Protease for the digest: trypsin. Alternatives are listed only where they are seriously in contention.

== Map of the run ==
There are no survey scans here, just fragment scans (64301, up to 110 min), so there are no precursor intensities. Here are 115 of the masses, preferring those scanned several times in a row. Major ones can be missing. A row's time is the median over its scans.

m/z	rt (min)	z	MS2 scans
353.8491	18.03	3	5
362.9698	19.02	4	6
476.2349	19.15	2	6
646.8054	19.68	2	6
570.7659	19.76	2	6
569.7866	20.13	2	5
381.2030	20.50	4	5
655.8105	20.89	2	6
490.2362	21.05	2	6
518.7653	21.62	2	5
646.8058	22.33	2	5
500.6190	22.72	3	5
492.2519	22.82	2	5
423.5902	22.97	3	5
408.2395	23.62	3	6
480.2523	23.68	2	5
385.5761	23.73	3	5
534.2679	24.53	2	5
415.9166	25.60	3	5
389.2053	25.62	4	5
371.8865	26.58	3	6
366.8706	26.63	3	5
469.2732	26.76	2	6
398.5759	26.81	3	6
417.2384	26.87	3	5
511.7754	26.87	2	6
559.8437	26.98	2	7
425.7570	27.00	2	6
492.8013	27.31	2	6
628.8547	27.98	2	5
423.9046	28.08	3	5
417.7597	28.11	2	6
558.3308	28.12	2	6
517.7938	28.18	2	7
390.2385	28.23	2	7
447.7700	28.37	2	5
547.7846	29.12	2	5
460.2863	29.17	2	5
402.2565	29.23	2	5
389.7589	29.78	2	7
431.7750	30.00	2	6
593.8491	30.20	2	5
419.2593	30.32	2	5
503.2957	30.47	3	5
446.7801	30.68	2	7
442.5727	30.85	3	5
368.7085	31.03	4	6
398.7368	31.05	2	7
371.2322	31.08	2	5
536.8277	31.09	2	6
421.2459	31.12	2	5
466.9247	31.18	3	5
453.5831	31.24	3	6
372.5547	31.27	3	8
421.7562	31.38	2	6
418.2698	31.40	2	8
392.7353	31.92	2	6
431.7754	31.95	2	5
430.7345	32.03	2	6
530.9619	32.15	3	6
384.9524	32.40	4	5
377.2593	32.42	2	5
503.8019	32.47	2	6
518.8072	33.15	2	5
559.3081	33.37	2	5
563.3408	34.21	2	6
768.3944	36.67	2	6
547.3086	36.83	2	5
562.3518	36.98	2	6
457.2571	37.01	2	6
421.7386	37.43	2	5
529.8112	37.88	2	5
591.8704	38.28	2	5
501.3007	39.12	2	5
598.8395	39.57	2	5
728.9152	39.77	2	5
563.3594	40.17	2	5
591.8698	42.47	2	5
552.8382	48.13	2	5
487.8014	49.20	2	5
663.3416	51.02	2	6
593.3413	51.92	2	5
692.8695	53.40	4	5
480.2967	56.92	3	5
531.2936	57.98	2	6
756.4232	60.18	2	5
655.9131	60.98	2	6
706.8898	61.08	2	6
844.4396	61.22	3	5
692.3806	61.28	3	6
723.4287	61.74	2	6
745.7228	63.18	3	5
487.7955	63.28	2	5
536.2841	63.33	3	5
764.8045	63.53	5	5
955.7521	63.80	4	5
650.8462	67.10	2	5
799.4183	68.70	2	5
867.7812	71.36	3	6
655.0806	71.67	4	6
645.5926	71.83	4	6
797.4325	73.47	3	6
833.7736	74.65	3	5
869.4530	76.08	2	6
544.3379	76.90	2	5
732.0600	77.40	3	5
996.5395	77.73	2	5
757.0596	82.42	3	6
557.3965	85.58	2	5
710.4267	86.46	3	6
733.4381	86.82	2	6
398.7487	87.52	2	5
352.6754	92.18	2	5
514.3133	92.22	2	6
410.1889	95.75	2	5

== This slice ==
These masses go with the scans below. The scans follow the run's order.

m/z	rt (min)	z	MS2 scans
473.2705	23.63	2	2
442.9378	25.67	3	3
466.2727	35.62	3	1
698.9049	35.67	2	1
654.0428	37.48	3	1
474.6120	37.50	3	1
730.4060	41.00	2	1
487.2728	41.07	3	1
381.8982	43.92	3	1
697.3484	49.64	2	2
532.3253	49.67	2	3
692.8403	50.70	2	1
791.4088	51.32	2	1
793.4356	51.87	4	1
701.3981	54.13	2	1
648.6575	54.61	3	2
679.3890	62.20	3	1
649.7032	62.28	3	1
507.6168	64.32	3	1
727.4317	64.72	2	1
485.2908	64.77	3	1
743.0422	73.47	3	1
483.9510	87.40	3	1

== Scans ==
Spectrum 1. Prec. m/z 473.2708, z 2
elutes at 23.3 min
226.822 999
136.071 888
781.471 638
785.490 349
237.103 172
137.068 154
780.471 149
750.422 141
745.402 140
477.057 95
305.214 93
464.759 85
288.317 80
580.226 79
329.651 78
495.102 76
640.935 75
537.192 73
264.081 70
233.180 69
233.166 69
Rank 1: no reliable match

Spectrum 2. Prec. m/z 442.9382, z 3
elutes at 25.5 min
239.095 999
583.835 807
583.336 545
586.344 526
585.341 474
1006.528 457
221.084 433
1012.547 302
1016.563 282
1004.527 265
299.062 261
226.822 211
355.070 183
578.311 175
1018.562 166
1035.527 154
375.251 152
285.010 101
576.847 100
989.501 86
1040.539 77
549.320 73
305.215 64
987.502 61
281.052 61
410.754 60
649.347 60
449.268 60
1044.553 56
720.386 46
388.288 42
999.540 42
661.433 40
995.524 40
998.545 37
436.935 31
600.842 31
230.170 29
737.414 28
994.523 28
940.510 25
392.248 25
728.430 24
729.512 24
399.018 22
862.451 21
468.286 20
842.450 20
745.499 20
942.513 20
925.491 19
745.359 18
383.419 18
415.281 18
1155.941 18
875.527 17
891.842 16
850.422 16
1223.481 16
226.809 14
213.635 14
Rank 1: (tmtpro)-SGEAAK(tmtpro)R (confidence 90%)
What each peak is:
239.095 999 n/a
583.835 807 n/a
583.336 545 n/a
586.344 526 n/a
585.341 474 n/a
1006.528 457 n/a
221.084 433 n/a
1012.547 302 n/a
1016.563 282 n/a
1004.527 265 n/a
299.062 261 n/a
226.822 211 n/a
355.070 183 n/a
578.311 175 b3
1018.562 166 n/a
1035.527 154 n/a
375.251 152 y4++
285.010 101 n/a
576.847 100 b6++
989.501 86 n/a
1040.539 77 n/a
549.320 73 n/a
305.215 64 tag ion
987.502 61 n/a
281.052 61 n/a
410.754 60 n/a
649.347 60 b4
449.268 60 b2
1044.553 56 n/a
720.386 46 b5
388.288 42 n/a
999.540 42 n/a
661.433 40 y3-NH3
995.524 40 n/a
998.545 37 n/a
436.935 31 p-H2O+++
600.842 31 n/a
230.170 29 n/a
737.414 28 n/a
994.523 28 n/a
940.510 25 n/a
392.248 25 b1
728.430 24 n/a
729.512 24 n/a
399.018 22 n/a
862.451 21 n/a
468.286 20 y6++
842.450 20 n/a
745.499 20 n/a
942.513 20 n/a
925.491 19 n/a
745.359 18 n/a
383.419 18 n/a
415.281 18 n/a
1155.941 18 n/a
875.527 17 n/a
891.842 16 n/a
850.422 16 n/a
1223.481 16 n/a
226.809 14 n/a
213.635 14 n/a

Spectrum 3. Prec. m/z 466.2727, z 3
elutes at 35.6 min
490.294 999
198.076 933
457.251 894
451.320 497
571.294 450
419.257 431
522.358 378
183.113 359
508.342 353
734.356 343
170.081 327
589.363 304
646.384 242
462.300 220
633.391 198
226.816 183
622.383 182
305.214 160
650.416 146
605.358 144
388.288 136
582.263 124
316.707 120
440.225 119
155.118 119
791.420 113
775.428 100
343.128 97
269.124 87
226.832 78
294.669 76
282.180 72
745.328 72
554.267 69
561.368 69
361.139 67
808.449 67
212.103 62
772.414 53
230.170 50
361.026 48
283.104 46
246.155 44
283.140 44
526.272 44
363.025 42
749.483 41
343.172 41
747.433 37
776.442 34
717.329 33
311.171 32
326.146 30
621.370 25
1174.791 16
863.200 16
Rank 1: (tmtpro)-NAVGENGK(tmtpro) (confidence 99%)
What each peak is:
490.294 999 b2
198.076 933 n/a
457.251 894 n/a
451.320 497 y1
571.294 450 n/a
419.257 431 b1
522.358 378 n/a
183.113 359 n/a
508.342 353 y2
734.356 343 n/a
170.081 327 n/a
589.363 304 b3
646.384 242 b4
462.300 220 a2
633.391 198 n/a
226.816 183 n/a
622.383 182 y3
305.214 160 tag ion
650.416 146 n/a
605.358 144 y3-NH3
388.288 136 n/a
582.263 124 n/a
316.707 120 n/a
440.225 119 n/a
155.118 119 n/a
791.420 113 y5-NH3
775.428 100 b5
343.128 97 n/a
269.124 87 n/a
226.832 78 n/a
294.669 76 n/a
282.180 72 n/a
745.328 72 n/a
554.267 69 n/a
561.368 69 a3
361.139 67 n/a
808.449 67 y5
212.103 62 n/a
772.414 53 n/a
230.170 50 n/a
361.026 48 n/a
283.104 46 n/a
246.155 44 n/a
283.140 44 n/a
526.272 44 n/a
363.025 42 n/a
749.483 41 n/a
343.172 41 n/a
747.433 37 a5
776.442 34 n/a
717.329 33 n/a
311.171 32 n/a
326.146 30 n/a
621.370 25 n/a
1174.791 16 n/a
863.200 16 n/a

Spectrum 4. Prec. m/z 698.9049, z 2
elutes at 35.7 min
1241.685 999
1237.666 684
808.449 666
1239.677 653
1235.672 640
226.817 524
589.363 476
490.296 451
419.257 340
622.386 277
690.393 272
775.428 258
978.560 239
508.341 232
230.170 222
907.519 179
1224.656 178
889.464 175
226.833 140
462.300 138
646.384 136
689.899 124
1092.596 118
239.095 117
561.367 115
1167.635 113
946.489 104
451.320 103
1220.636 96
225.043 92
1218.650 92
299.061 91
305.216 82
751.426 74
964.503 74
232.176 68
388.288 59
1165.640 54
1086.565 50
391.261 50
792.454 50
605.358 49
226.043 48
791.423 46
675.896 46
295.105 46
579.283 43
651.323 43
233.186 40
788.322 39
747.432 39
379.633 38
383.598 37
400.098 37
Same neutral mass as scan 3, at another charge and at about the same time. The peaks in common include that scan's b2, b3, b4, b5, y1, y2, y3 and y5.
Rank 1: (tmtpro)-NAVGENGK(tmtpro) (confidence 99%)
What each peak is:
1241.685 999 n/a
1237.666 684 n/a
808.449 666 y5
1239.677 653 n/a
1235.672 640 n/a
226.817 524 n/a
589.363 476 b3
490.296 451 b2
419.257 340 b1
622.386 277 y3
690.393 272 p-NH3++
775.428 258 b5
978.560 239 y7
508.341 232 y2
230.170 222 n/a
907.519 179 y6
1224.656 178 n/a
889.464 175 b6
226.833 140 n/a
462.300 138 a2
646.384 136 b4
689.899 124 p-H2O++
1092.596 118 n/a
239.095 117 n/a
561.367 115 a3
1167.635 113 n/a
946.489 104 b7
451.320 103 y1
1220.636 96 n/a
225.043 92 n/a
1218.650 92 n/a
299.061 91 n/a
305.216 82 tag ion
751.426 74 y4
964.503 74 n/a
232.176 68 n/a
388.288 59 n/a
1165.640 54 n/a
1086.565 50 n/a
391.261 50 a1
792.454 50 n/a
605.358 49 y3-NH3
226.043 48 n/a
791.423 46 y5-NH3
675.896 46 n/a
295.105 46 n/a
579.283 43 n/a
651.323 43 n/a
233.186 40 n/a
788.322 39 n/a
747.432 39 a5
379.633 38 n/a
383.598 37 n/a
400.098 37 n/a

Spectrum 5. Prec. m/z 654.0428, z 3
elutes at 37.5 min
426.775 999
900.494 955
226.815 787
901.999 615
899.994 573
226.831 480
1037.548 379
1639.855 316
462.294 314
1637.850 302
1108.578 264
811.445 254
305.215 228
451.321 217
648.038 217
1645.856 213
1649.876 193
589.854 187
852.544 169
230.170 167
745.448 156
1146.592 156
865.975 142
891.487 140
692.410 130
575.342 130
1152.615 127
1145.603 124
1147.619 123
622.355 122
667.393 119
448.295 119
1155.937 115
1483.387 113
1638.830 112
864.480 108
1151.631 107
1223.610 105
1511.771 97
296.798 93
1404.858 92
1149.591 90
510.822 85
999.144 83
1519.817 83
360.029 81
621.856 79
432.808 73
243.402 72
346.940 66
Rank 1: (tmtpro)-K(tmtpro)DAPEGSSEK(tmtpro) (confidence 99%)
What each peak is:
426.775 999 b2++
900.494 955 n/a
226.815 787 n/a
901.999 615 n/a
899.994 573 n/a
226.831 480 n/a
1037.548 379 y7
1639.855 316 n/a
462.294 314 b3++
1637.850 302 n/a
1108.578 264 y8
811.445 254 y5
305.215 228 tag ion
451.321 217 y1
648.038 217 p-H2O+++
1645.856 213 n/a
1649.876 193 n/a
589.854 187 n/a
852.544 169 b2
230.170 167 n/a
745.448 156 n/a
1146.592 156 n/a
865.975 142 n/a
891.487 140 n/a
692.410 130 n/a
575.342 130 b5++
1152.615 127 n/a
1145.603 124 n/a
1147.619 123 n/a
622.355 122 n/a
667.393 119 y3
448.295 119 n/a
1155.937 115 n/a
1483.387 113 n/a
1638.830 112 n/a
864.480 108 n/a
1151.631 107 n/a
1223.610 105 y9
1511.771 97 n/a
296.798 93 n/a
1404.858 92 n/a
1149.591 90 n/a
510.822 85 b4++
999.144 83 n/a
1519.817 83 n/a
360.029 81 n/a
621.856 79 n/a
432.808 73 n/a
243.402 72 n/a
346.940 66 n/a

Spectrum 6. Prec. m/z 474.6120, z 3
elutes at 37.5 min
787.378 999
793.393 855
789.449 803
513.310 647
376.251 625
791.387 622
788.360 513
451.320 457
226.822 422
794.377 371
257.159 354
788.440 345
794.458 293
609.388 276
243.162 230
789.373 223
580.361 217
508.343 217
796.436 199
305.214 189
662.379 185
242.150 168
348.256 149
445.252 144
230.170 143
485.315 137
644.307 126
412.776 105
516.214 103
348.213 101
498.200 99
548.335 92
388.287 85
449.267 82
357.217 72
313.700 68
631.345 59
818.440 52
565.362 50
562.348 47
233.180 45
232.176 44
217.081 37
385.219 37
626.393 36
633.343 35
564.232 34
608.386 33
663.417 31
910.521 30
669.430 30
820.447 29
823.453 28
Rank 1: (tmtpro)-AHLSEEK(tmtpro) (confidence 99%)
What each peak is:
787.378 999 n/a
793.393 855 n/a
789.449 803 n/a
513.310 647 b2
376.251 625 b1
791.387 622 n/a
788.360 513 n/a
451.320 457 y1
226.822 422 n/a
794.377 371 n/a
257.159 354 b2++
788.440 345 n/a
794.458 293 n/a
609.388 276 n/a
243.162 230 n/a
789.373 223 n/a
580.361 217 y2
508.343 217 n/a
796.436 199 y4
305.214 189 tag ion
662.379 185 n/a
242.150 168 n/a
348.256 149 a1
445.252 144 n/a
230.170 143 n/a
485.315 137 a2
644.307 126 n/a
412.776 105 n/a
516.214 103 n/a
348.213 101 b4-H2O++
498.200 99 n/a
548.335 92 n/a
388.287 85 n/a
449.267 82 n/a
357.217 72 b4++
313.700 68 b3++
631.345 59 n/a
818.440 52 n/a
565.362 50 n/a
562.348 47 y2-H2O
233.180 45 n/a
232.176 44 n/a
217.081 37 n/a
385.219 37 n/a
626.393 36 b3
633.343 35 n/a
564.232 34 n/a
608.386 33 b3-H2O
663.417 31 n/a
910.521 30 n/a
669.430 30 n/a
820.447 29 n/a
823.453 28 n/a

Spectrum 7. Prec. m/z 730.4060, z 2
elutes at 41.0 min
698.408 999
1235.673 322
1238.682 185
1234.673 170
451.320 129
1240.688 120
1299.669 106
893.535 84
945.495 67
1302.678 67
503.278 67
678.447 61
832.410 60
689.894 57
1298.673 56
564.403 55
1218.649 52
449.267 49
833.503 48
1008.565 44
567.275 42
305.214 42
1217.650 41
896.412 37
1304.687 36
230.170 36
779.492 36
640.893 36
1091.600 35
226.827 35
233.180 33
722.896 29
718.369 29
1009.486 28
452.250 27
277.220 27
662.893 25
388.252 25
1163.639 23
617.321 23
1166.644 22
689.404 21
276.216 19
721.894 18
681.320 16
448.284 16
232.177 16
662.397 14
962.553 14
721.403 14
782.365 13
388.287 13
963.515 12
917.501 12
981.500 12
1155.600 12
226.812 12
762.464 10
Rank 1: (tmtpro)-M(ox)DNTNLK(tmtpro) (confidence 99%)
What each peak is:
698.408 999 p-CH4SO++
1235.673 322 n/a
1238.682 185 n/a
1234.673 170 n/a
451.320 129 y1
1240.688 120 n/a
1299.669 106 n/a
893.535 84 y5
945.495 67 b6-CH4SO
1302.678 67 n/a
503.278 67 b2-CH4SO
678.447 61 y3
832.410 60 b5-CH4SO
689.894 57 n/a
1298.673 56 n/a
564.403 55 y2
1218.649 52 n/a
449.267 49 n/a
833.503 48 n/a
1008.565 44 y6
567.275 42 b2
305.214 42 tag ion
1217.650 41 n/a
896.412 37 b5
1304.687 36 n/a
230.170 36 n/a
779.492 36 y4
640.893 36 n/a
1091.600 35 n/a
226.827 35 n/a
233.180 33 n/a
722.896 29 n/a
718.369 29 b4-CH4SO
1009.486 28 b6
452.250 27 b1
277.220 27 n/a
662.893 25 n/a
388.252 25 n/a
1163.639 23 n/a
617.321 23 b3-CH4SO
1166.644 22 n/a
689.404 21 n/a
276.216 19 n/a
721.894 18 p-NH3++
681.320 16 b3
448.284 16 n/a
232.177 16 n/a
662.397 14 n/a
962.553 14 n/a
721.403 14 p-H2O++
782.365 13 b4
388.287 13 n/a
963.515 12 n/a
917.501 12 n/a
981.500 12 a6
1155.600 12 n/a
226.812 12 n/a
762.464 10 y4-NH3

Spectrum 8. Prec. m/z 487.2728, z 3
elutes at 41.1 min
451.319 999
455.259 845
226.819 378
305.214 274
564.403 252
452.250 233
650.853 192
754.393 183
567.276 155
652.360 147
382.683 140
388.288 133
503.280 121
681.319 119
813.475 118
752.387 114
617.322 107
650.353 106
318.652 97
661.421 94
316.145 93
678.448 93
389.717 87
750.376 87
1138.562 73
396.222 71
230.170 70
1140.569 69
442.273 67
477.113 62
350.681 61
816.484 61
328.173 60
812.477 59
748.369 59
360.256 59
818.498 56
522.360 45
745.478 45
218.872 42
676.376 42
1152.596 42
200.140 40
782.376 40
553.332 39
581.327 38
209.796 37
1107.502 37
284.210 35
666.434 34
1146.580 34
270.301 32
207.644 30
Same neutral mass as scan 7, in a different charge state and at about the same time. Recurring here: scan 7's b1, b2, b3, y1, y2 and y3.
Rank 1: (tmtpro)-M(ox)DNTNLK(tmtpro) (confidence 99%)
What each peak is:
451.319 999 y1
455.259 845 n/a
226.819 378 n/a
305.214 274 tag ion
564.403 252 y2
452.250 233 b1
650.853 192 n/a
754.393 183 n/a
567.276 155 b2
652.360 147 n/a
382.683 140 n/a
388.288 133 n/a
503.280 121 b2-CH4SO
681.319 119 b3
813.475 118 n/a
752.387 114 n/a
617.322 107 b3-CH4SO
650.353 106 n/a
318.652 97 n/a
661.421 94 y3-NH3
316.145 93 n/a
678.448 93 y3
389.717 87 n/a
750.376 87 n/a
1138.562 73 n/a
396.222 71 n/a
230.170 70 n/a
1140.569 69 n/a
442.273 67 n/a
477.113 62 n/a
350.681 61 n/a
816.484 61 n/a
328.173 60 n/a
812.477 59 n/a
748.369 59 n/a
360.256 59 n/a
818.498 56 n/a
522.360 45 n/a
745.478 45 n/a
218.872 42 n/a
676.376 42 n/a
1152.596 42 n/a
200.140 40 n/a
782.376 40 n/a
553.332 39 n/a
581.327 38 n/a
209.796 37 n/a
1107.502 37 n/a
284.210 35 n/a
666.434 34 n/a
1146.580 34 n/a
270.301 32 n/a
207.644 30 n/a

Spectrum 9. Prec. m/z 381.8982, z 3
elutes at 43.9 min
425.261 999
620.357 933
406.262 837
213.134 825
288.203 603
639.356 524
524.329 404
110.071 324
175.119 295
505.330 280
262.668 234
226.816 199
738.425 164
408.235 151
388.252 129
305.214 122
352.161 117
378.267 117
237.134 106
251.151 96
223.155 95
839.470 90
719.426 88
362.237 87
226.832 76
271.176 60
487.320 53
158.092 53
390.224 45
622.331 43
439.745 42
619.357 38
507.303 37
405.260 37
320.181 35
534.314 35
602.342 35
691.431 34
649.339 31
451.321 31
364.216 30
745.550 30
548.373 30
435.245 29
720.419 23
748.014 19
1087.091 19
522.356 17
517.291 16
Rank 1: (tmtpro)-TVDVHIR (confidence 99%)
What each peak is:
425.261 999 y3
620.357 933 b3
406.262 837 b1
213.134 825 y3++
288.203 603 y2
639.356 524 y5
524.329 404 y4
110.071 324 H immonium
175.119 295 y1
505.330 280 b2
262.668 234 y4++
226.816 199 n/a
738.425 164 y6
408.235 151 y3-NH3
388.252 129 n/a
305.214 122 tag ion
352.161 117 internal DVH
378.267 117 a1
237.134 106 internal VH
251.151 96 internal HI
223.155 95 internal HI-CO
839.470 90 n/a
719.426 88 b4
362.237 87 n/a
226.832 76 n/a
271.176 60 y2-NH3
487.320 53 b2-H2O
158.092 53 y1-NH3
390.224 45 n/a
622.331 43 y5-NH3
439.745 42 n/a
619.357 38 n/a
507.303 37 y4-NH3
405.260 37 n/a
320.181 35 y5++
534.314 35 n/a
602.342 35 b3-H2O
691.431 34 a4
649.339 31 n/a
451.321 31 n/a
364.216 30 n/a
745.550 30 n/a
548.373 30 n/a
435.245 29 n/a
720.419 23 y6-H2O
748.014 19 n/a
1087.091 19 n/a
522.356 17 n/a
517.291 16 n/a

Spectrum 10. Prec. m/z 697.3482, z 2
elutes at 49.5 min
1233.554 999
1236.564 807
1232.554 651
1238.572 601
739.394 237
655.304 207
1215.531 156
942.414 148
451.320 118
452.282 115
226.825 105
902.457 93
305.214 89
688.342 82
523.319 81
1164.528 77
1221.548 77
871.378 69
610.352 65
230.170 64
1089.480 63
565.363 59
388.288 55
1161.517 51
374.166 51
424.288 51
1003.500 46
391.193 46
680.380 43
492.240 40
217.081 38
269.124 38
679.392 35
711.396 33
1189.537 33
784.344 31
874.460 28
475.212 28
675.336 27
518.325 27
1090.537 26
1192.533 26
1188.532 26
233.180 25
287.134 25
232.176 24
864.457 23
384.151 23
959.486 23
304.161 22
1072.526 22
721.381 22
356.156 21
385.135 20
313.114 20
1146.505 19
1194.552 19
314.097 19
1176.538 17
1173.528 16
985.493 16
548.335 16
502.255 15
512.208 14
Rank 1: (tmtpro)-FASEYTSER (confidence 99%)
What each peak is:
1233.554 999 n/a
1236.564 807 n/a
1232.554 651 n/a
1238.572 601 n/a
739.394 237 b4
655.304 207 y5
1215.531 156 n/a
942.414 148 y8
451.320 118 n/a
452.282 115 b1
226.825 105 n/a
902.457 93 b5
305.214 89 tag ion
688.342 82 p-H2O++
523.319 81 b2
1164.528 77 n/a
1221.548 77 n/a
871.378 69 y7
610.352 65 b3
230.170 64 n/a
1089.480 63 n/a
565.363 59 n/a
388.288 55 n/a
1161.517 51 n/a
374.166 51 y3-NH3
424.288 51 a1
1003.500 46 b6
391.193 46 y3
680.380 43 n/a
492.240 40 y4
217.081 38 n/a
269.124 38 n/a
679.392 35 n/a
711.396 33 a4
1189.537 33 n/a
784.344 31 y6
874.460 28 a5
475.212 28 y4-NH3
675.336 27 n/a
518.325 27 n/a
1090.537 26 b7
1192.533 26 n/a
1188.532 26 n/a
233.180 25 n/a
287.134 25 y2-NH3
232.176 24 n/a
864.457 23 n/a
384.151 23 n/a
959.486 23 n/a
304.161 22 y2
1072.526 22 b7-H2O
721.381 22 b4-H2O
356.156 21 n/a
385.135 20 n/a
313.114 20 n/a
1146.505 19 n/a
1194.552 19 n/a
314.097 19 n/a
1176.538 17 n/a
1173.528 16 n/a
985.493 16 b6-H2O
548.335 16 n/a
502.255 15 n/a
512.208 14 n/a

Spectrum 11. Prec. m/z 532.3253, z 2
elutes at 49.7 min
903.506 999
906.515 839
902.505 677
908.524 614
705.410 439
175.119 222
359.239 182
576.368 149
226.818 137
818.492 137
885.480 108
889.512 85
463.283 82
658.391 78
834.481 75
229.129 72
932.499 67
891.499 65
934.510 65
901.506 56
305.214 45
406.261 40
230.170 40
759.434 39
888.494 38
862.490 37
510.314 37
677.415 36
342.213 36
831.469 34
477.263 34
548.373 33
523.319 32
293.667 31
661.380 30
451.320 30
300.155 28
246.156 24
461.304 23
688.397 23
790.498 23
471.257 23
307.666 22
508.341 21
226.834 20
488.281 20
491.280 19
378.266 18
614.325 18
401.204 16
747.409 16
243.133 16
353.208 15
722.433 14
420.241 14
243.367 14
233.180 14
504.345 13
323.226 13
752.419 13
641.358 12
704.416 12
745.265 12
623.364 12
Rank 1: (tmtpro)-TGIELAR (confidence 98%)
What each peak is:
903.506 999 n/a
906.515 839 n/a
902.505 677 n/a
908.524 614 n/a
705.410 439 b4
175.119 222 y1
359.239 182 y3
576.368 149 b3
226.818 137 n/a
818.492 137 b5
885.480 108 n/a
889.512 85 n/a
463.283 82 b2
658.391 78 y6
834.481 75 n/a
229.129 72 y2-NH3
932.499 67 n/a
891.499 65 n/a
934.510 65 n/a
901.506 56 n/a
305.214 45 tag ion
406.261 40 b1
230.170 40 n/a
759.434 39 n/a
888.494 38 n/a
862.490 37 n/a
510.314 37 n/a
677.415 36 a4
342.213 36 y3-NH3
831.469 34 n/a
477.263 34 n/a
548.373 33 a3
523.319 32 p-H2O++
293.667 31 n/a
661.380 30 n/a
451.320 30 n/a
300.155 28 internal GIE
246.156 24 y2
461.304 23 n/a
688.397 23 n/a
790.498 23 a5
471.257 23 y4-NH3
307.666 22 n/a
508.341 21 n/a
226.834 20 n/a
488.281 20 y4
491.280 19 n/a
378.266 18 a1
614.325 18 n/a
401.204 16 n/a
747.409 16 n/a
243.133 16 n/a
353.208 15 n/a
722.433 14 n/a
420.241 14 n/a
243.367 14 n/a
233.180 14 n/a
504.345 13 n/a
323.226 13 n/a
752.419 13 n/a
641.358 12 y6-NH3
704.416 12 n/a
745.265 12 n/a
623.364 12 n/a

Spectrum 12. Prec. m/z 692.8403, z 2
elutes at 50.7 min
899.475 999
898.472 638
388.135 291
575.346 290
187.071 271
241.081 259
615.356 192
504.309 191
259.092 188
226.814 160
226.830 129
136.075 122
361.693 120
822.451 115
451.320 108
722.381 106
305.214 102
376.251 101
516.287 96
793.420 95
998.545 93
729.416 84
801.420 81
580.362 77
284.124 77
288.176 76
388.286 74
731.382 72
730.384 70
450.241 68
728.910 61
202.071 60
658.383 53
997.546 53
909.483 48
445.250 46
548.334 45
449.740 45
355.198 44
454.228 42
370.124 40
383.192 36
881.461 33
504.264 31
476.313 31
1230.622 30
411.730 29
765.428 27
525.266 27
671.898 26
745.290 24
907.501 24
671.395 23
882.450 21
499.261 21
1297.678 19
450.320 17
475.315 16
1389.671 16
Rank 1: unknown

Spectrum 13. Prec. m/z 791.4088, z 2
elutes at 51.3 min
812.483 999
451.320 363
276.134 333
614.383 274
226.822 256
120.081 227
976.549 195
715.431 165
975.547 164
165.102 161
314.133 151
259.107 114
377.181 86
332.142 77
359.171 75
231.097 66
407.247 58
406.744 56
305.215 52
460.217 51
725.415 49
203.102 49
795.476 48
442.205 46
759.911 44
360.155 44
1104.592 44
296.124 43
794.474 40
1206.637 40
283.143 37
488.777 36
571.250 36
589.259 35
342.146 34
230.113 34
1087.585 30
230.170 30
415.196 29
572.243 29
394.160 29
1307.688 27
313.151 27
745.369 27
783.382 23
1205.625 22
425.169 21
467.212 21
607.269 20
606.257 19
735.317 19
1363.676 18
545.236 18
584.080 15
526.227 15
Rank 1: FQTTEYPTYK(tmtpro) (confidence 99%)
What each peak is:
812.483 999 y4
451.320 363 y1
276.134 333 b2
614.383 274 y2
226.822 256 n/a
120.081 227 F immonium
976.549 195 y5 M+1
715.431 165 y3
975.547 164 y5
165.102 161 n/a
314.133 151 internal TTE-H2O
259.107 114 b2-NH3
377.181 86 b3
332.142 77 internal TTE
359.171 75 b3-H2O
231.097 66 internal TE
407.247 58 n/a
406.744 56 n/a
305.215 52 tag ion
460.217 51 b4-H2O
725.415 49 n/a
203.102 49 internal TT
795.476 48 n/a
442.205 46 n/a
759.911 44 n/a
360.155 44 b3-NH3
1104.592 44 y6
296.124 43 n/a
794.474 40 y4-H2O
1206.637 40 n/a
283.143 37 n/a
488.777 36 n/a
571.250 36 n/a
589.259 35 b5-H2O
342.146 34 n/a
230.113 34 internal QT
1087.585 30 n/a
230.170 30 n/a
415.196 29 n/a
572.243 29 n/a
394.160 29 internal TEY
1307.688 27 n/a
313.151 27 n/a
745.369 27 n/a
783.382 23 n/a
1205.625 22 y7
425.169 21 n/a
467.212 21 n/a
607.269 20 b5
606.257 19 n/a
735.317 19 n/a
1363.676 18 n/a
545.236 18 n/a
584.080 15 n/a
526.227 15 n/a

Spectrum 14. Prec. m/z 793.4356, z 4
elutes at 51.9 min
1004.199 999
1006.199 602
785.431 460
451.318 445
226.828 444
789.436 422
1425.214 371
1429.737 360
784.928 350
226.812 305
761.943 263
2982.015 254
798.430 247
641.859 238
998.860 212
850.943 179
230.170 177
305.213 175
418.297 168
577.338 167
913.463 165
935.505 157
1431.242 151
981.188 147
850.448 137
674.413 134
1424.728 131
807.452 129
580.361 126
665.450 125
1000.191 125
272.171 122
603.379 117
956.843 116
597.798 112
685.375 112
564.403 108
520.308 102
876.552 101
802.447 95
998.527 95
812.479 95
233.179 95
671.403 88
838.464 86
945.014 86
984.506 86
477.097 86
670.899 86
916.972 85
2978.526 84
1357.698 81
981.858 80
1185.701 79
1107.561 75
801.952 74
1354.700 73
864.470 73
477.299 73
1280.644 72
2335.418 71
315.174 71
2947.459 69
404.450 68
Rank 1: (tmtpro)-K(tmtpro)SEAEESQAMMAEQK(tmtpro)EK(tmtpro) (confidence 99%)
What each peak is:
1004.199 999 n/a
1006.199 602 n/a
785.431 460 b9++ M+1
451.318 445 y1
226.828 444 n/a
789.436 422 n/a
1425.214 371 n/a
1429.737 360 n/a
784.928 350 b9++
226.812 305 n/a
761.943 263 n/a
2982.015 254 n/a
798.430 247 n/a
641.859 238 b6++
998.860 212 n/a
850.943 179 b10++ M+1
230.170 177 n/a
305.213 175 tag ion
418.297 168 n/a
577.338 167 b5++
913.463 165 n/a
935.505 157 n/a
1431.242 151 n/a
981.188 147 n/a
850.448 137 b10++
674.413 134 n/a
1424.728 131 n/a
807.452 129 n/a
580.361 126 y2
665.450 125 n/a
1000.191 125 n/a
272.171 122 n/a
603.379 117 n/a
956.843 116 n/a
597.798 112 n/a
685.375 112 b7++
564.403 108 n/a
520.308 102 n/a
876.552 101 n/a
802.447 95 y8++ M+1
998.527 95 n/a
812.479 95 n/a
233.179 95 n/a
671.403 88 y6++ M+1
838.464 86 n/a
945.014 86 y11++
984.506 86 n/a
477.097 86 n/a
670.899 86 y6++
916.972 85 n/a
2978.526 84 n/a
1357.698 81 n/a
981.858 80 n/a
1185.701 79 n/a
1107.561 75 n/a
801.952 74 y8++
1354.700 73 n/a
864.470 73 b15+++
477.299 73 b3++
1280.644 72 n/a
2335.418 71 n/a
315.174 71 n/a
2947.459 69 n/a
404.450 68 n/a

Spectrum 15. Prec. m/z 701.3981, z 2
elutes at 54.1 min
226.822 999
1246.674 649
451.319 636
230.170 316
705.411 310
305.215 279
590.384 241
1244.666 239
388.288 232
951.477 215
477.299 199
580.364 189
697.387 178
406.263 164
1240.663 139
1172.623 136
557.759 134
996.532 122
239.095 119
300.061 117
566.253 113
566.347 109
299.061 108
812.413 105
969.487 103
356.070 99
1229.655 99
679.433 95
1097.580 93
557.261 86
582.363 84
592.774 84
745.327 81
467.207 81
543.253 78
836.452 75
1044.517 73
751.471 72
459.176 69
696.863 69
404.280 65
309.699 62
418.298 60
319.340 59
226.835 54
Rank 1: (tmtpro)-TAIDMDK(tmtpro) (confidence 99%)
What each peak is:
226.822 999 n/a
1246.674 649 n/a
451.319 636 y1
230.170 316 n/a
705.411 310 b4
305.215 279 tag ion
590.384 241 b3
1244.666 239 n/a
388.288 232 n/a
951.477 215 b6
477.299 199 b2
580.364 189 n/a
697.387 178 y3
406.263 164 b1
1240.663 139 n/a
1172.623 136 n/a
557.759 134 n/a
996.532 122 y6
239.095 119 n/a
300.061 117 n/a
566.253 113 n/a
566.347 109 y2
299.061 108 n/a
812.413 105 y4
969.487 103 n/a
356.070 99 n/a
1229.655 99 n/a
679.433 95 n/a
1097.580 93 n/a
557.261 86 n/a
582.363 84 n/a
592.774 84 n/a
745.327 81 n/a
467.207 81 n/a
543.253 78 n/a
836.452 75 b5
1044.517 73 n/a
751.471 72 n/a
459.176 69 n/a
696.863 69 n/a
404.280 65 n/a
309.699 62 n/a
418.298 60 n/a
319.340 59 n/a
226.835 54 n/a

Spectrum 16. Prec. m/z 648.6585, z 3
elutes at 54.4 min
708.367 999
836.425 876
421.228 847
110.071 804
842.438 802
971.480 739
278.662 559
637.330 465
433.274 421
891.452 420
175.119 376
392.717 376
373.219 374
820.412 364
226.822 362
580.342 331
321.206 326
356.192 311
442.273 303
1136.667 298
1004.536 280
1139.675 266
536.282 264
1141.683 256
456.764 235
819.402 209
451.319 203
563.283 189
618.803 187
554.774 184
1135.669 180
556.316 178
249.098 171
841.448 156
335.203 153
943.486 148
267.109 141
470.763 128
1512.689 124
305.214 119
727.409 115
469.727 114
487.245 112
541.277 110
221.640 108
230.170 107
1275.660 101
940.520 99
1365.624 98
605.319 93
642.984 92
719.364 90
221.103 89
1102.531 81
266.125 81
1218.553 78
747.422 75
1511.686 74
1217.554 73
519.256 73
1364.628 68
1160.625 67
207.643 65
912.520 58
Rank 1: (tmtpro)-QFFDEHQATYPTR (confidence 99%)
What each peak is:
708.367 999 y6
836.425 876 y7
421.228 847 n/a
110.071 804 H immonium
842.438 802 b4
971.480 739 b5
278.662 559 n/a
637.330 465 y5
433.274 421 b1
891.452 420 n/a
175.119 376 y1
392.717 376 n/a
373.219 374 y3
820.412 364 n/a
226.822 362 n/a
580.342 331 b2
321.206 326 n/a
356.192 311 y3-NH3
442.273 303 n/a
1136.667 298 n/a
1004.536 280 n/a
1139.675 266 n/a
536.282 264 y4
1141.683 256 n/a
456.764 235 n/a
819.402 209 y7-NH3
451.319 203 n/a
563.283 189 n/a
618.803 187 b7++
554.774 184 b6++
1135.669 180 n/a
556.316 178 n/a
249.098 171 internal EH-H2O
841.448 156 n/a
335.203 153 n/a
943.486 148 a5
267.109 141 internal EH
470.763 128 n/a
1512.689 124 y12 M+1
305.214 119 tag ion
727.409 115 b3
469.727 114 n/a
487.245 112 y8++
541.277 110 n/a
221.640 108 n/a
230.170 107 n/a
1275.660 101 n/a
940.520 99 n/a
1365.624 98 y11 M+1
605.319 93 n/a
642.984 92 p-NH3+++
719.364 90 n/a
221.103 89 n/a
1102.531 81 y9
266.125 81 internal HQ
1218.553 78 y10 M+1
747.422 75 n/a
1511.686 74 y12
1217.554 73 y10
519.256 73 y4-NH3
1364.628 68 y11
1160.625 67 n/a
207.643 65 n/a
912.520 58 n/a
Another precursor seems to contribute: (tmtpro)-HNIDGVIATNTTLDR (3+), giving b2 556.316, y6 719.364, y7 820.412, b5 841.448, y8 891.452, b6 940.520, y9 1004.536, y11 1160.625, y12 1275.660

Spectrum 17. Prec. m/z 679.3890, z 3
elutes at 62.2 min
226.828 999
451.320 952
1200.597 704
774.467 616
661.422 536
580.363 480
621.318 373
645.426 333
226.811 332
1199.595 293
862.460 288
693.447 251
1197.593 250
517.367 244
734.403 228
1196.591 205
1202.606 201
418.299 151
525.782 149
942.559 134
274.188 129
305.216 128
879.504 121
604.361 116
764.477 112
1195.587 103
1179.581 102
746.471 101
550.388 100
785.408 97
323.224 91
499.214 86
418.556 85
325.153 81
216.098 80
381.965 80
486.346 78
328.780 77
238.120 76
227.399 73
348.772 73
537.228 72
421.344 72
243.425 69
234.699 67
Rank 1: (tmtpro)-LVQEPASQDALEK(tmtpro) (confidence 50%); (tmtpro)-IVQEPASQDALEK(tmtpro) (confidence 50%)
I/L variants: identical fragment masses.
What each peak is, taking the likeliest candidate:
226.828 999 n/a
451.320 952 y1
1200.597 704 n/a
774.467 616 b4
661.422 536 n/a
580.363 480 y2
621.318 373 n/a
645.426 333 b3
226.811 332 n/a
1199.595 293 n/a
862.460 288 n/a
693.447 251 y3
1197.593 250 n/a
517.367 244 b2
734.403 228 n/a
1196.591 205 n/a
1202.606 201 n/a
418.299 151 b1
525.782 149 n/a
942.559 134 b6
274.188 129 n/a
305.216 128 tag ion
879.504 121 y5
604.361 116 n/a
764.477 112 y4
1195.587 103 n/a
1179.581 102 n/a
746.471 101 y4-H2O
550.388 100 n/a
785.408 97 n/a
323.224 91 n/a
499.214 86 internal PASQD
418.556 85 n/a
325.153 81 n/a
216.098 80 n/a
381.965 80 n/a
486.346 78 n/a
328.780 77 n/a
238.120 76 n/a
227.399 73 n/a
348.772 73 n/a
537.228 72 n/a
421.344 72 n/a
243.425 69 n/a
234.699 67 n/a

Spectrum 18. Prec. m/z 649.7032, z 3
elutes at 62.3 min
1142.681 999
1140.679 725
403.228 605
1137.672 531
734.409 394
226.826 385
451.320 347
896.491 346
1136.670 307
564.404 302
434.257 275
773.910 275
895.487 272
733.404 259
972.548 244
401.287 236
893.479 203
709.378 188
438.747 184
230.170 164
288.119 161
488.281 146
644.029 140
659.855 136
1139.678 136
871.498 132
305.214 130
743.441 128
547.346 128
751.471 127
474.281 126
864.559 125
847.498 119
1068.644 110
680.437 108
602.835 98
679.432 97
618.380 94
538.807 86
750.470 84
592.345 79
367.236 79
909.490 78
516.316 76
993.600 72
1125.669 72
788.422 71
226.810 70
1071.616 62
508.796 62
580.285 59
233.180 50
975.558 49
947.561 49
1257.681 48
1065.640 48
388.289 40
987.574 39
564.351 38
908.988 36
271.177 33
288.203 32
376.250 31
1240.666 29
Rank 1: (tmtpro)-RGTADAVTQNLDIIR (confidence 99%)
What each peak is:
1142.681 999 n/a
1140.679 725 n/a
403.228 605 b5++
1137.672 531 n/a
734.409 394 n/a
226.826 385 n/a
451.320 347 n/a
896.491 346 n/a
1136.670 307 n/a
564.404 302 n/a
434.257 275 n/a
773.910 275 b12++
895.487 272 n/a
733.404 259 n/a
972.548 244 y8
401.287 236 y3
893.479 203 n/a
709.378 188 n/a
438.747 184 b6++
230.170 164 n/a
288.119 161 internal TAD
488.281 146 b7++
644.029 140 p-NH3+++
659.855 136 b10++
1139.678 136 n/a
871.498 132 y7
305.214 130 tag ion
743.441 128 y6
547.346 128 n/a
751.471 127 n/a
474.281 126 n/a
864.559 125 n/a
847.498 119 n/a
1068.644 110 n/a
680.437 108 n/a
602.835 98 b9++
679.432 97 n/a
618.380 94 n/a
538.807 86 b8++
750.470 84 n/a
592.345 79 n/a
367.236 79 n/a
909.490 78 n/a
516.316 76 y4
993.600 72 n/a
1125.669 72 n/a
788.422 71 b5-NH3
226.810 70 n/a
1071.616 62 y9
508.796 62 n/a
580.285 59 n/a
233.180 50 n/a
975.558 49 b7
947.561 49 a7
1257.681 48 y11
1065.640 48 n/a
388.289 40 n/a
987.574 39 n/a
564.351 38 n/a
908.988 36 n/a
271.177 33 y2-NH3
288.203 32 y2
376.250 31 n/a
1240.666 29 y11-NH3

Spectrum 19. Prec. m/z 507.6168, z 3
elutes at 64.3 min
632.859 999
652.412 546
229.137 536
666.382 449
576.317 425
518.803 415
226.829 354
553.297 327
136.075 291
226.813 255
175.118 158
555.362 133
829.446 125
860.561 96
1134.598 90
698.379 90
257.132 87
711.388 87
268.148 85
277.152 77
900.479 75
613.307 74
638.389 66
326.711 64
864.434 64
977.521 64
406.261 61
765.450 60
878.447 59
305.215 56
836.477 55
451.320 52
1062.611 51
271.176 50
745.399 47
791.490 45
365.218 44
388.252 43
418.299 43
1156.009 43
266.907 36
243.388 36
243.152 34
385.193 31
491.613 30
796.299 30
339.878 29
Rank 1: not identified

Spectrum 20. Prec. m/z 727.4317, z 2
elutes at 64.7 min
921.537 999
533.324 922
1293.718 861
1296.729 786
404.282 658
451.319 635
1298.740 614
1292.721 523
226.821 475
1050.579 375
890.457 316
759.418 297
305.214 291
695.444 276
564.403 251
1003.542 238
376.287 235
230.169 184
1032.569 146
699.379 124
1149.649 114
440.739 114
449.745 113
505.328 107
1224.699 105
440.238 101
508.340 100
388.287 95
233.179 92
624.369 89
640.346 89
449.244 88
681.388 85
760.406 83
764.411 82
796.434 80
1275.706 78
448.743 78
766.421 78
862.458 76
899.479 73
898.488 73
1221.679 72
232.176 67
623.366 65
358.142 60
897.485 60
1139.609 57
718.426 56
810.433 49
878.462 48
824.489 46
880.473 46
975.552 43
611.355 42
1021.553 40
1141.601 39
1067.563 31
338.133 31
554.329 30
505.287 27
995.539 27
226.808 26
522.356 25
Rank 1: (tmtpro)-VEPEMLK(tmtpro) (confidence 99%)
What each peak is:
921.537 999 y5
533.324 922 b2
1293.718 861 n/a
1296.729 786 n/a
404.282 658 b1
451.319 635 y1
1298.740 614 n/a
1292.721 523 n/a
226.821 475 n/a
1050.579 375 y6
890.457 316 b5
759.418 297 b4
305.214 291 tag ion
695.444 276 y3
564.403 251 y2
1003.542 238 b6
376.287 235 a1
230.169 184 n/a
1032.569 146 y6-H2O
699.379 124 n/a
1149.649 114 n/a
440.739 114 n/a
449.745 113 n/a
505.328 107 a2
1224.699 105 n/a
440.238 101 n/a
508.340 100 n/a
388.287 95 n/a
233.179 92 n/a
624.369 89 n/a
640.346 89 n/a
449.244 88 n/a
681.388 85 n/a
760.406 83 n/a
764.411 82 n/a
796.434 80 n/a
1275.706 78 n/a
448.743 78 n/a
766.421 78 n/a
862.458 76 a5
899.479 73 n/a
898.488 73 n/a
1221.679 72 n/a
232.176 67 n/a
623.366 65 n/a
358.142 60 internal PEM
897.485 60 n/a
1139.609 57 n/a
718.426 56 p-H2O++
810.433 49 n/a
878.462 48 n/a
824.489 46 y4
880.473 46 n/a
975.552 43 a6
611.355 42 n/a
1021.553 40 n/a
1141.601 39 n/a
1067.563 31 n/a
338.133 31 n/a
554.329 30 n/a
505.287 27 n/a
995.539 27 n/a
226.808 26 n/a
522.356 25 n/a

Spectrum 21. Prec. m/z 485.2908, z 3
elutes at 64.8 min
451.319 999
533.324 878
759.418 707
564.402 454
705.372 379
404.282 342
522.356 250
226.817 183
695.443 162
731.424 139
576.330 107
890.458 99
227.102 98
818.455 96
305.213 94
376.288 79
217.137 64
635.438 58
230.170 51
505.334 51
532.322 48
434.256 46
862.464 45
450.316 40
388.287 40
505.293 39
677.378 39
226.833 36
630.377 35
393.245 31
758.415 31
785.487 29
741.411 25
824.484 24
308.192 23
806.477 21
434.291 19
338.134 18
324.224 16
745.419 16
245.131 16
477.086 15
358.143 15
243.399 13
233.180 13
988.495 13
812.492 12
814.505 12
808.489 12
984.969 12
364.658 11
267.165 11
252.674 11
Same neutral mass as scan 20, at another charge and at about the same time. Shared peaks include scan 20's b1, b2, b4, b5, y1, y2, y3 and y4.
Rank 1: (tmtpro)-VEPEMLK(tmtpro) (confidence 99%)
What each peak is:
451.319 999 y1
533.324 878 b2
759.418 707 b4
564.402 454 y2
705.372 379 n/a
404.282 342 b1
522.356 250 n/a
226.817 183 n/a
695.443 162 y3
731.424 139 a4
576.330 107 n/a
890.458 99 b5
227.102 98 internal EP
818.455 96 n/a
305.213 94 tag ion
376.288 79 a1
217.137 64 internal ML-CO
635.438 58 n/a
230.170 51 n/a
505.334 51 a2
532.322 48 n/a
434.256 46 n/a
862.464 45 a5
450.316 40 n/a
388.287 40 n/a
505.293 39 n/a
677.378 39 n/a
226.833 36 n/a
630.377 35 b3
393.245 31 n/a
758.415 31 n/a
785.487 29 n/a
741.411 25 b4-H2O
824.484 24 y4
308.192 23 n/a
806.477 21 y4-H2O
434.291 19 y1-NH3
338.134 18 n/a
324.224 16 n/a
745.419 16 n/a
245.131 16 internal ML
477.086 15 n/a
358.143 15 internal PEM
243.399 13 n/a
233.180 13 n/a
988.495 13 n/a
812.492 12 n/a
814.505 12 n/a
808.489 12 n/a
984.969 12 n/a
364.658 11 n/a
267.165 11 n/a
252.674 11 n/a

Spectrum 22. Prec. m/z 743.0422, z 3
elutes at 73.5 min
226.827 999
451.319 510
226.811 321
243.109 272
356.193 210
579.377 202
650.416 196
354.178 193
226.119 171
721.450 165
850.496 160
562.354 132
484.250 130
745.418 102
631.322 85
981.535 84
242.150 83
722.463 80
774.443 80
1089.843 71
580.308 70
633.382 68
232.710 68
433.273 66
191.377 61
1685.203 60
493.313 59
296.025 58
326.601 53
Rank 1: NQIQFFDPQQMEAAQK(tmtpro) (confidence 99%)
What each peak is:
226.827 999 n/a
451.319 510 y1
226.811 321 n/a
243.109 272 b2
356.193 210 b3
579.377 202 y2
650.416 196 y3
354.178 193 internal PQQ
226.119 171 internal PQ
721.450 165 y4
850.496 160 y5
562.354 132 y2-NH3
484.250 130 b4
745.418 102 n/a
631.322 85 b5
981.535 84 y6
242.150 83 internal QI
722.463 80 n/a
774.443 80 n/a
1089.843 71 n/a
580.308 70 n/a
633.382 68 y3-NH3
232.710 68 n/a
433.273 66 n/a
191.377 61 n/a
1685.203 60 n/a
493.313 59 n/a
296.025 58 n/a
326.601 53 n/a

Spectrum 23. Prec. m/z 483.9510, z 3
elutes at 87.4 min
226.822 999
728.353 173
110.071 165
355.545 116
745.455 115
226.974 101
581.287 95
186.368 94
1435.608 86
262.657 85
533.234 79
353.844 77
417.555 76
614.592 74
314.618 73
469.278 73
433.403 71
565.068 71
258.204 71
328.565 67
Rank 1: none found

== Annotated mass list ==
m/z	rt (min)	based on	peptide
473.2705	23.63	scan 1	unassigned
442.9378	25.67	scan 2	(tmtpro)-SGEAAK(tmtpro)R
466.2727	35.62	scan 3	(tmtpro)-NAVGENGK(tmtpro)
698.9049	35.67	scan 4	(tmtpro)-NAVGENGK(tmtpro)
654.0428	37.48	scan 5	(tmtpro)-K(tmtpro)DAPEGSSEK(tmtpro)
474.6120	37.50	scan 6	(tmtpro)-AHLSEEK(tmtpro)
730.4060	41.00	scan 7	(tmtpro)-M(ox)DNTNLK(tmtpro)
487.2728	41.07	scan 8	(tmtpro)-M(ox)DNTNLK(tmtpro)
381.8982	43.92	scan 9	(tmtpro)-TVDVHIR
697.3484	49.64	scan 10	(tmtpro)-FASEYTSER
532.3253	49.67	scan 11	(tmtpro)-TGIELAR
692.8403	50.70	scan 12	unassigned
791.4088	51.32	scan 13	FQTTEYPTYK(tmtpro)
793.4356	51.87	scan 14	(tmtpro)-K(tmtpro)SEAEESQAMMAEQK(tmtpro)EK(tmtpro)
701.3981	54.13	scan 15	(tmtpro)-TAIDMDK(tmtpro)
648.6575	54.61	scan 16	(tmtpro)-QFFDEHQATYPTR
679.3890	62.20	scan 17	(tmtpro)-LVQEPASQDALEK(tmtpro) (I or L uncertain)
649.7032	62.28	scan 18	(tmtpro)-RGTADAVTQNLDIIR
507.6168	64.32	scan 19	unassigned
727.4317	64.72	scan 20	(tmtpro)-VEPEMLK(tmtpro)
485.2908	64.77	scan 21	(tmtpro)-VEPEMLK(tmtpro)
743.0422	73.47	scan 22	NQIQFFDPQQMEAAQK(tmtpro)
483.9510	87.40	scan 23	unassigned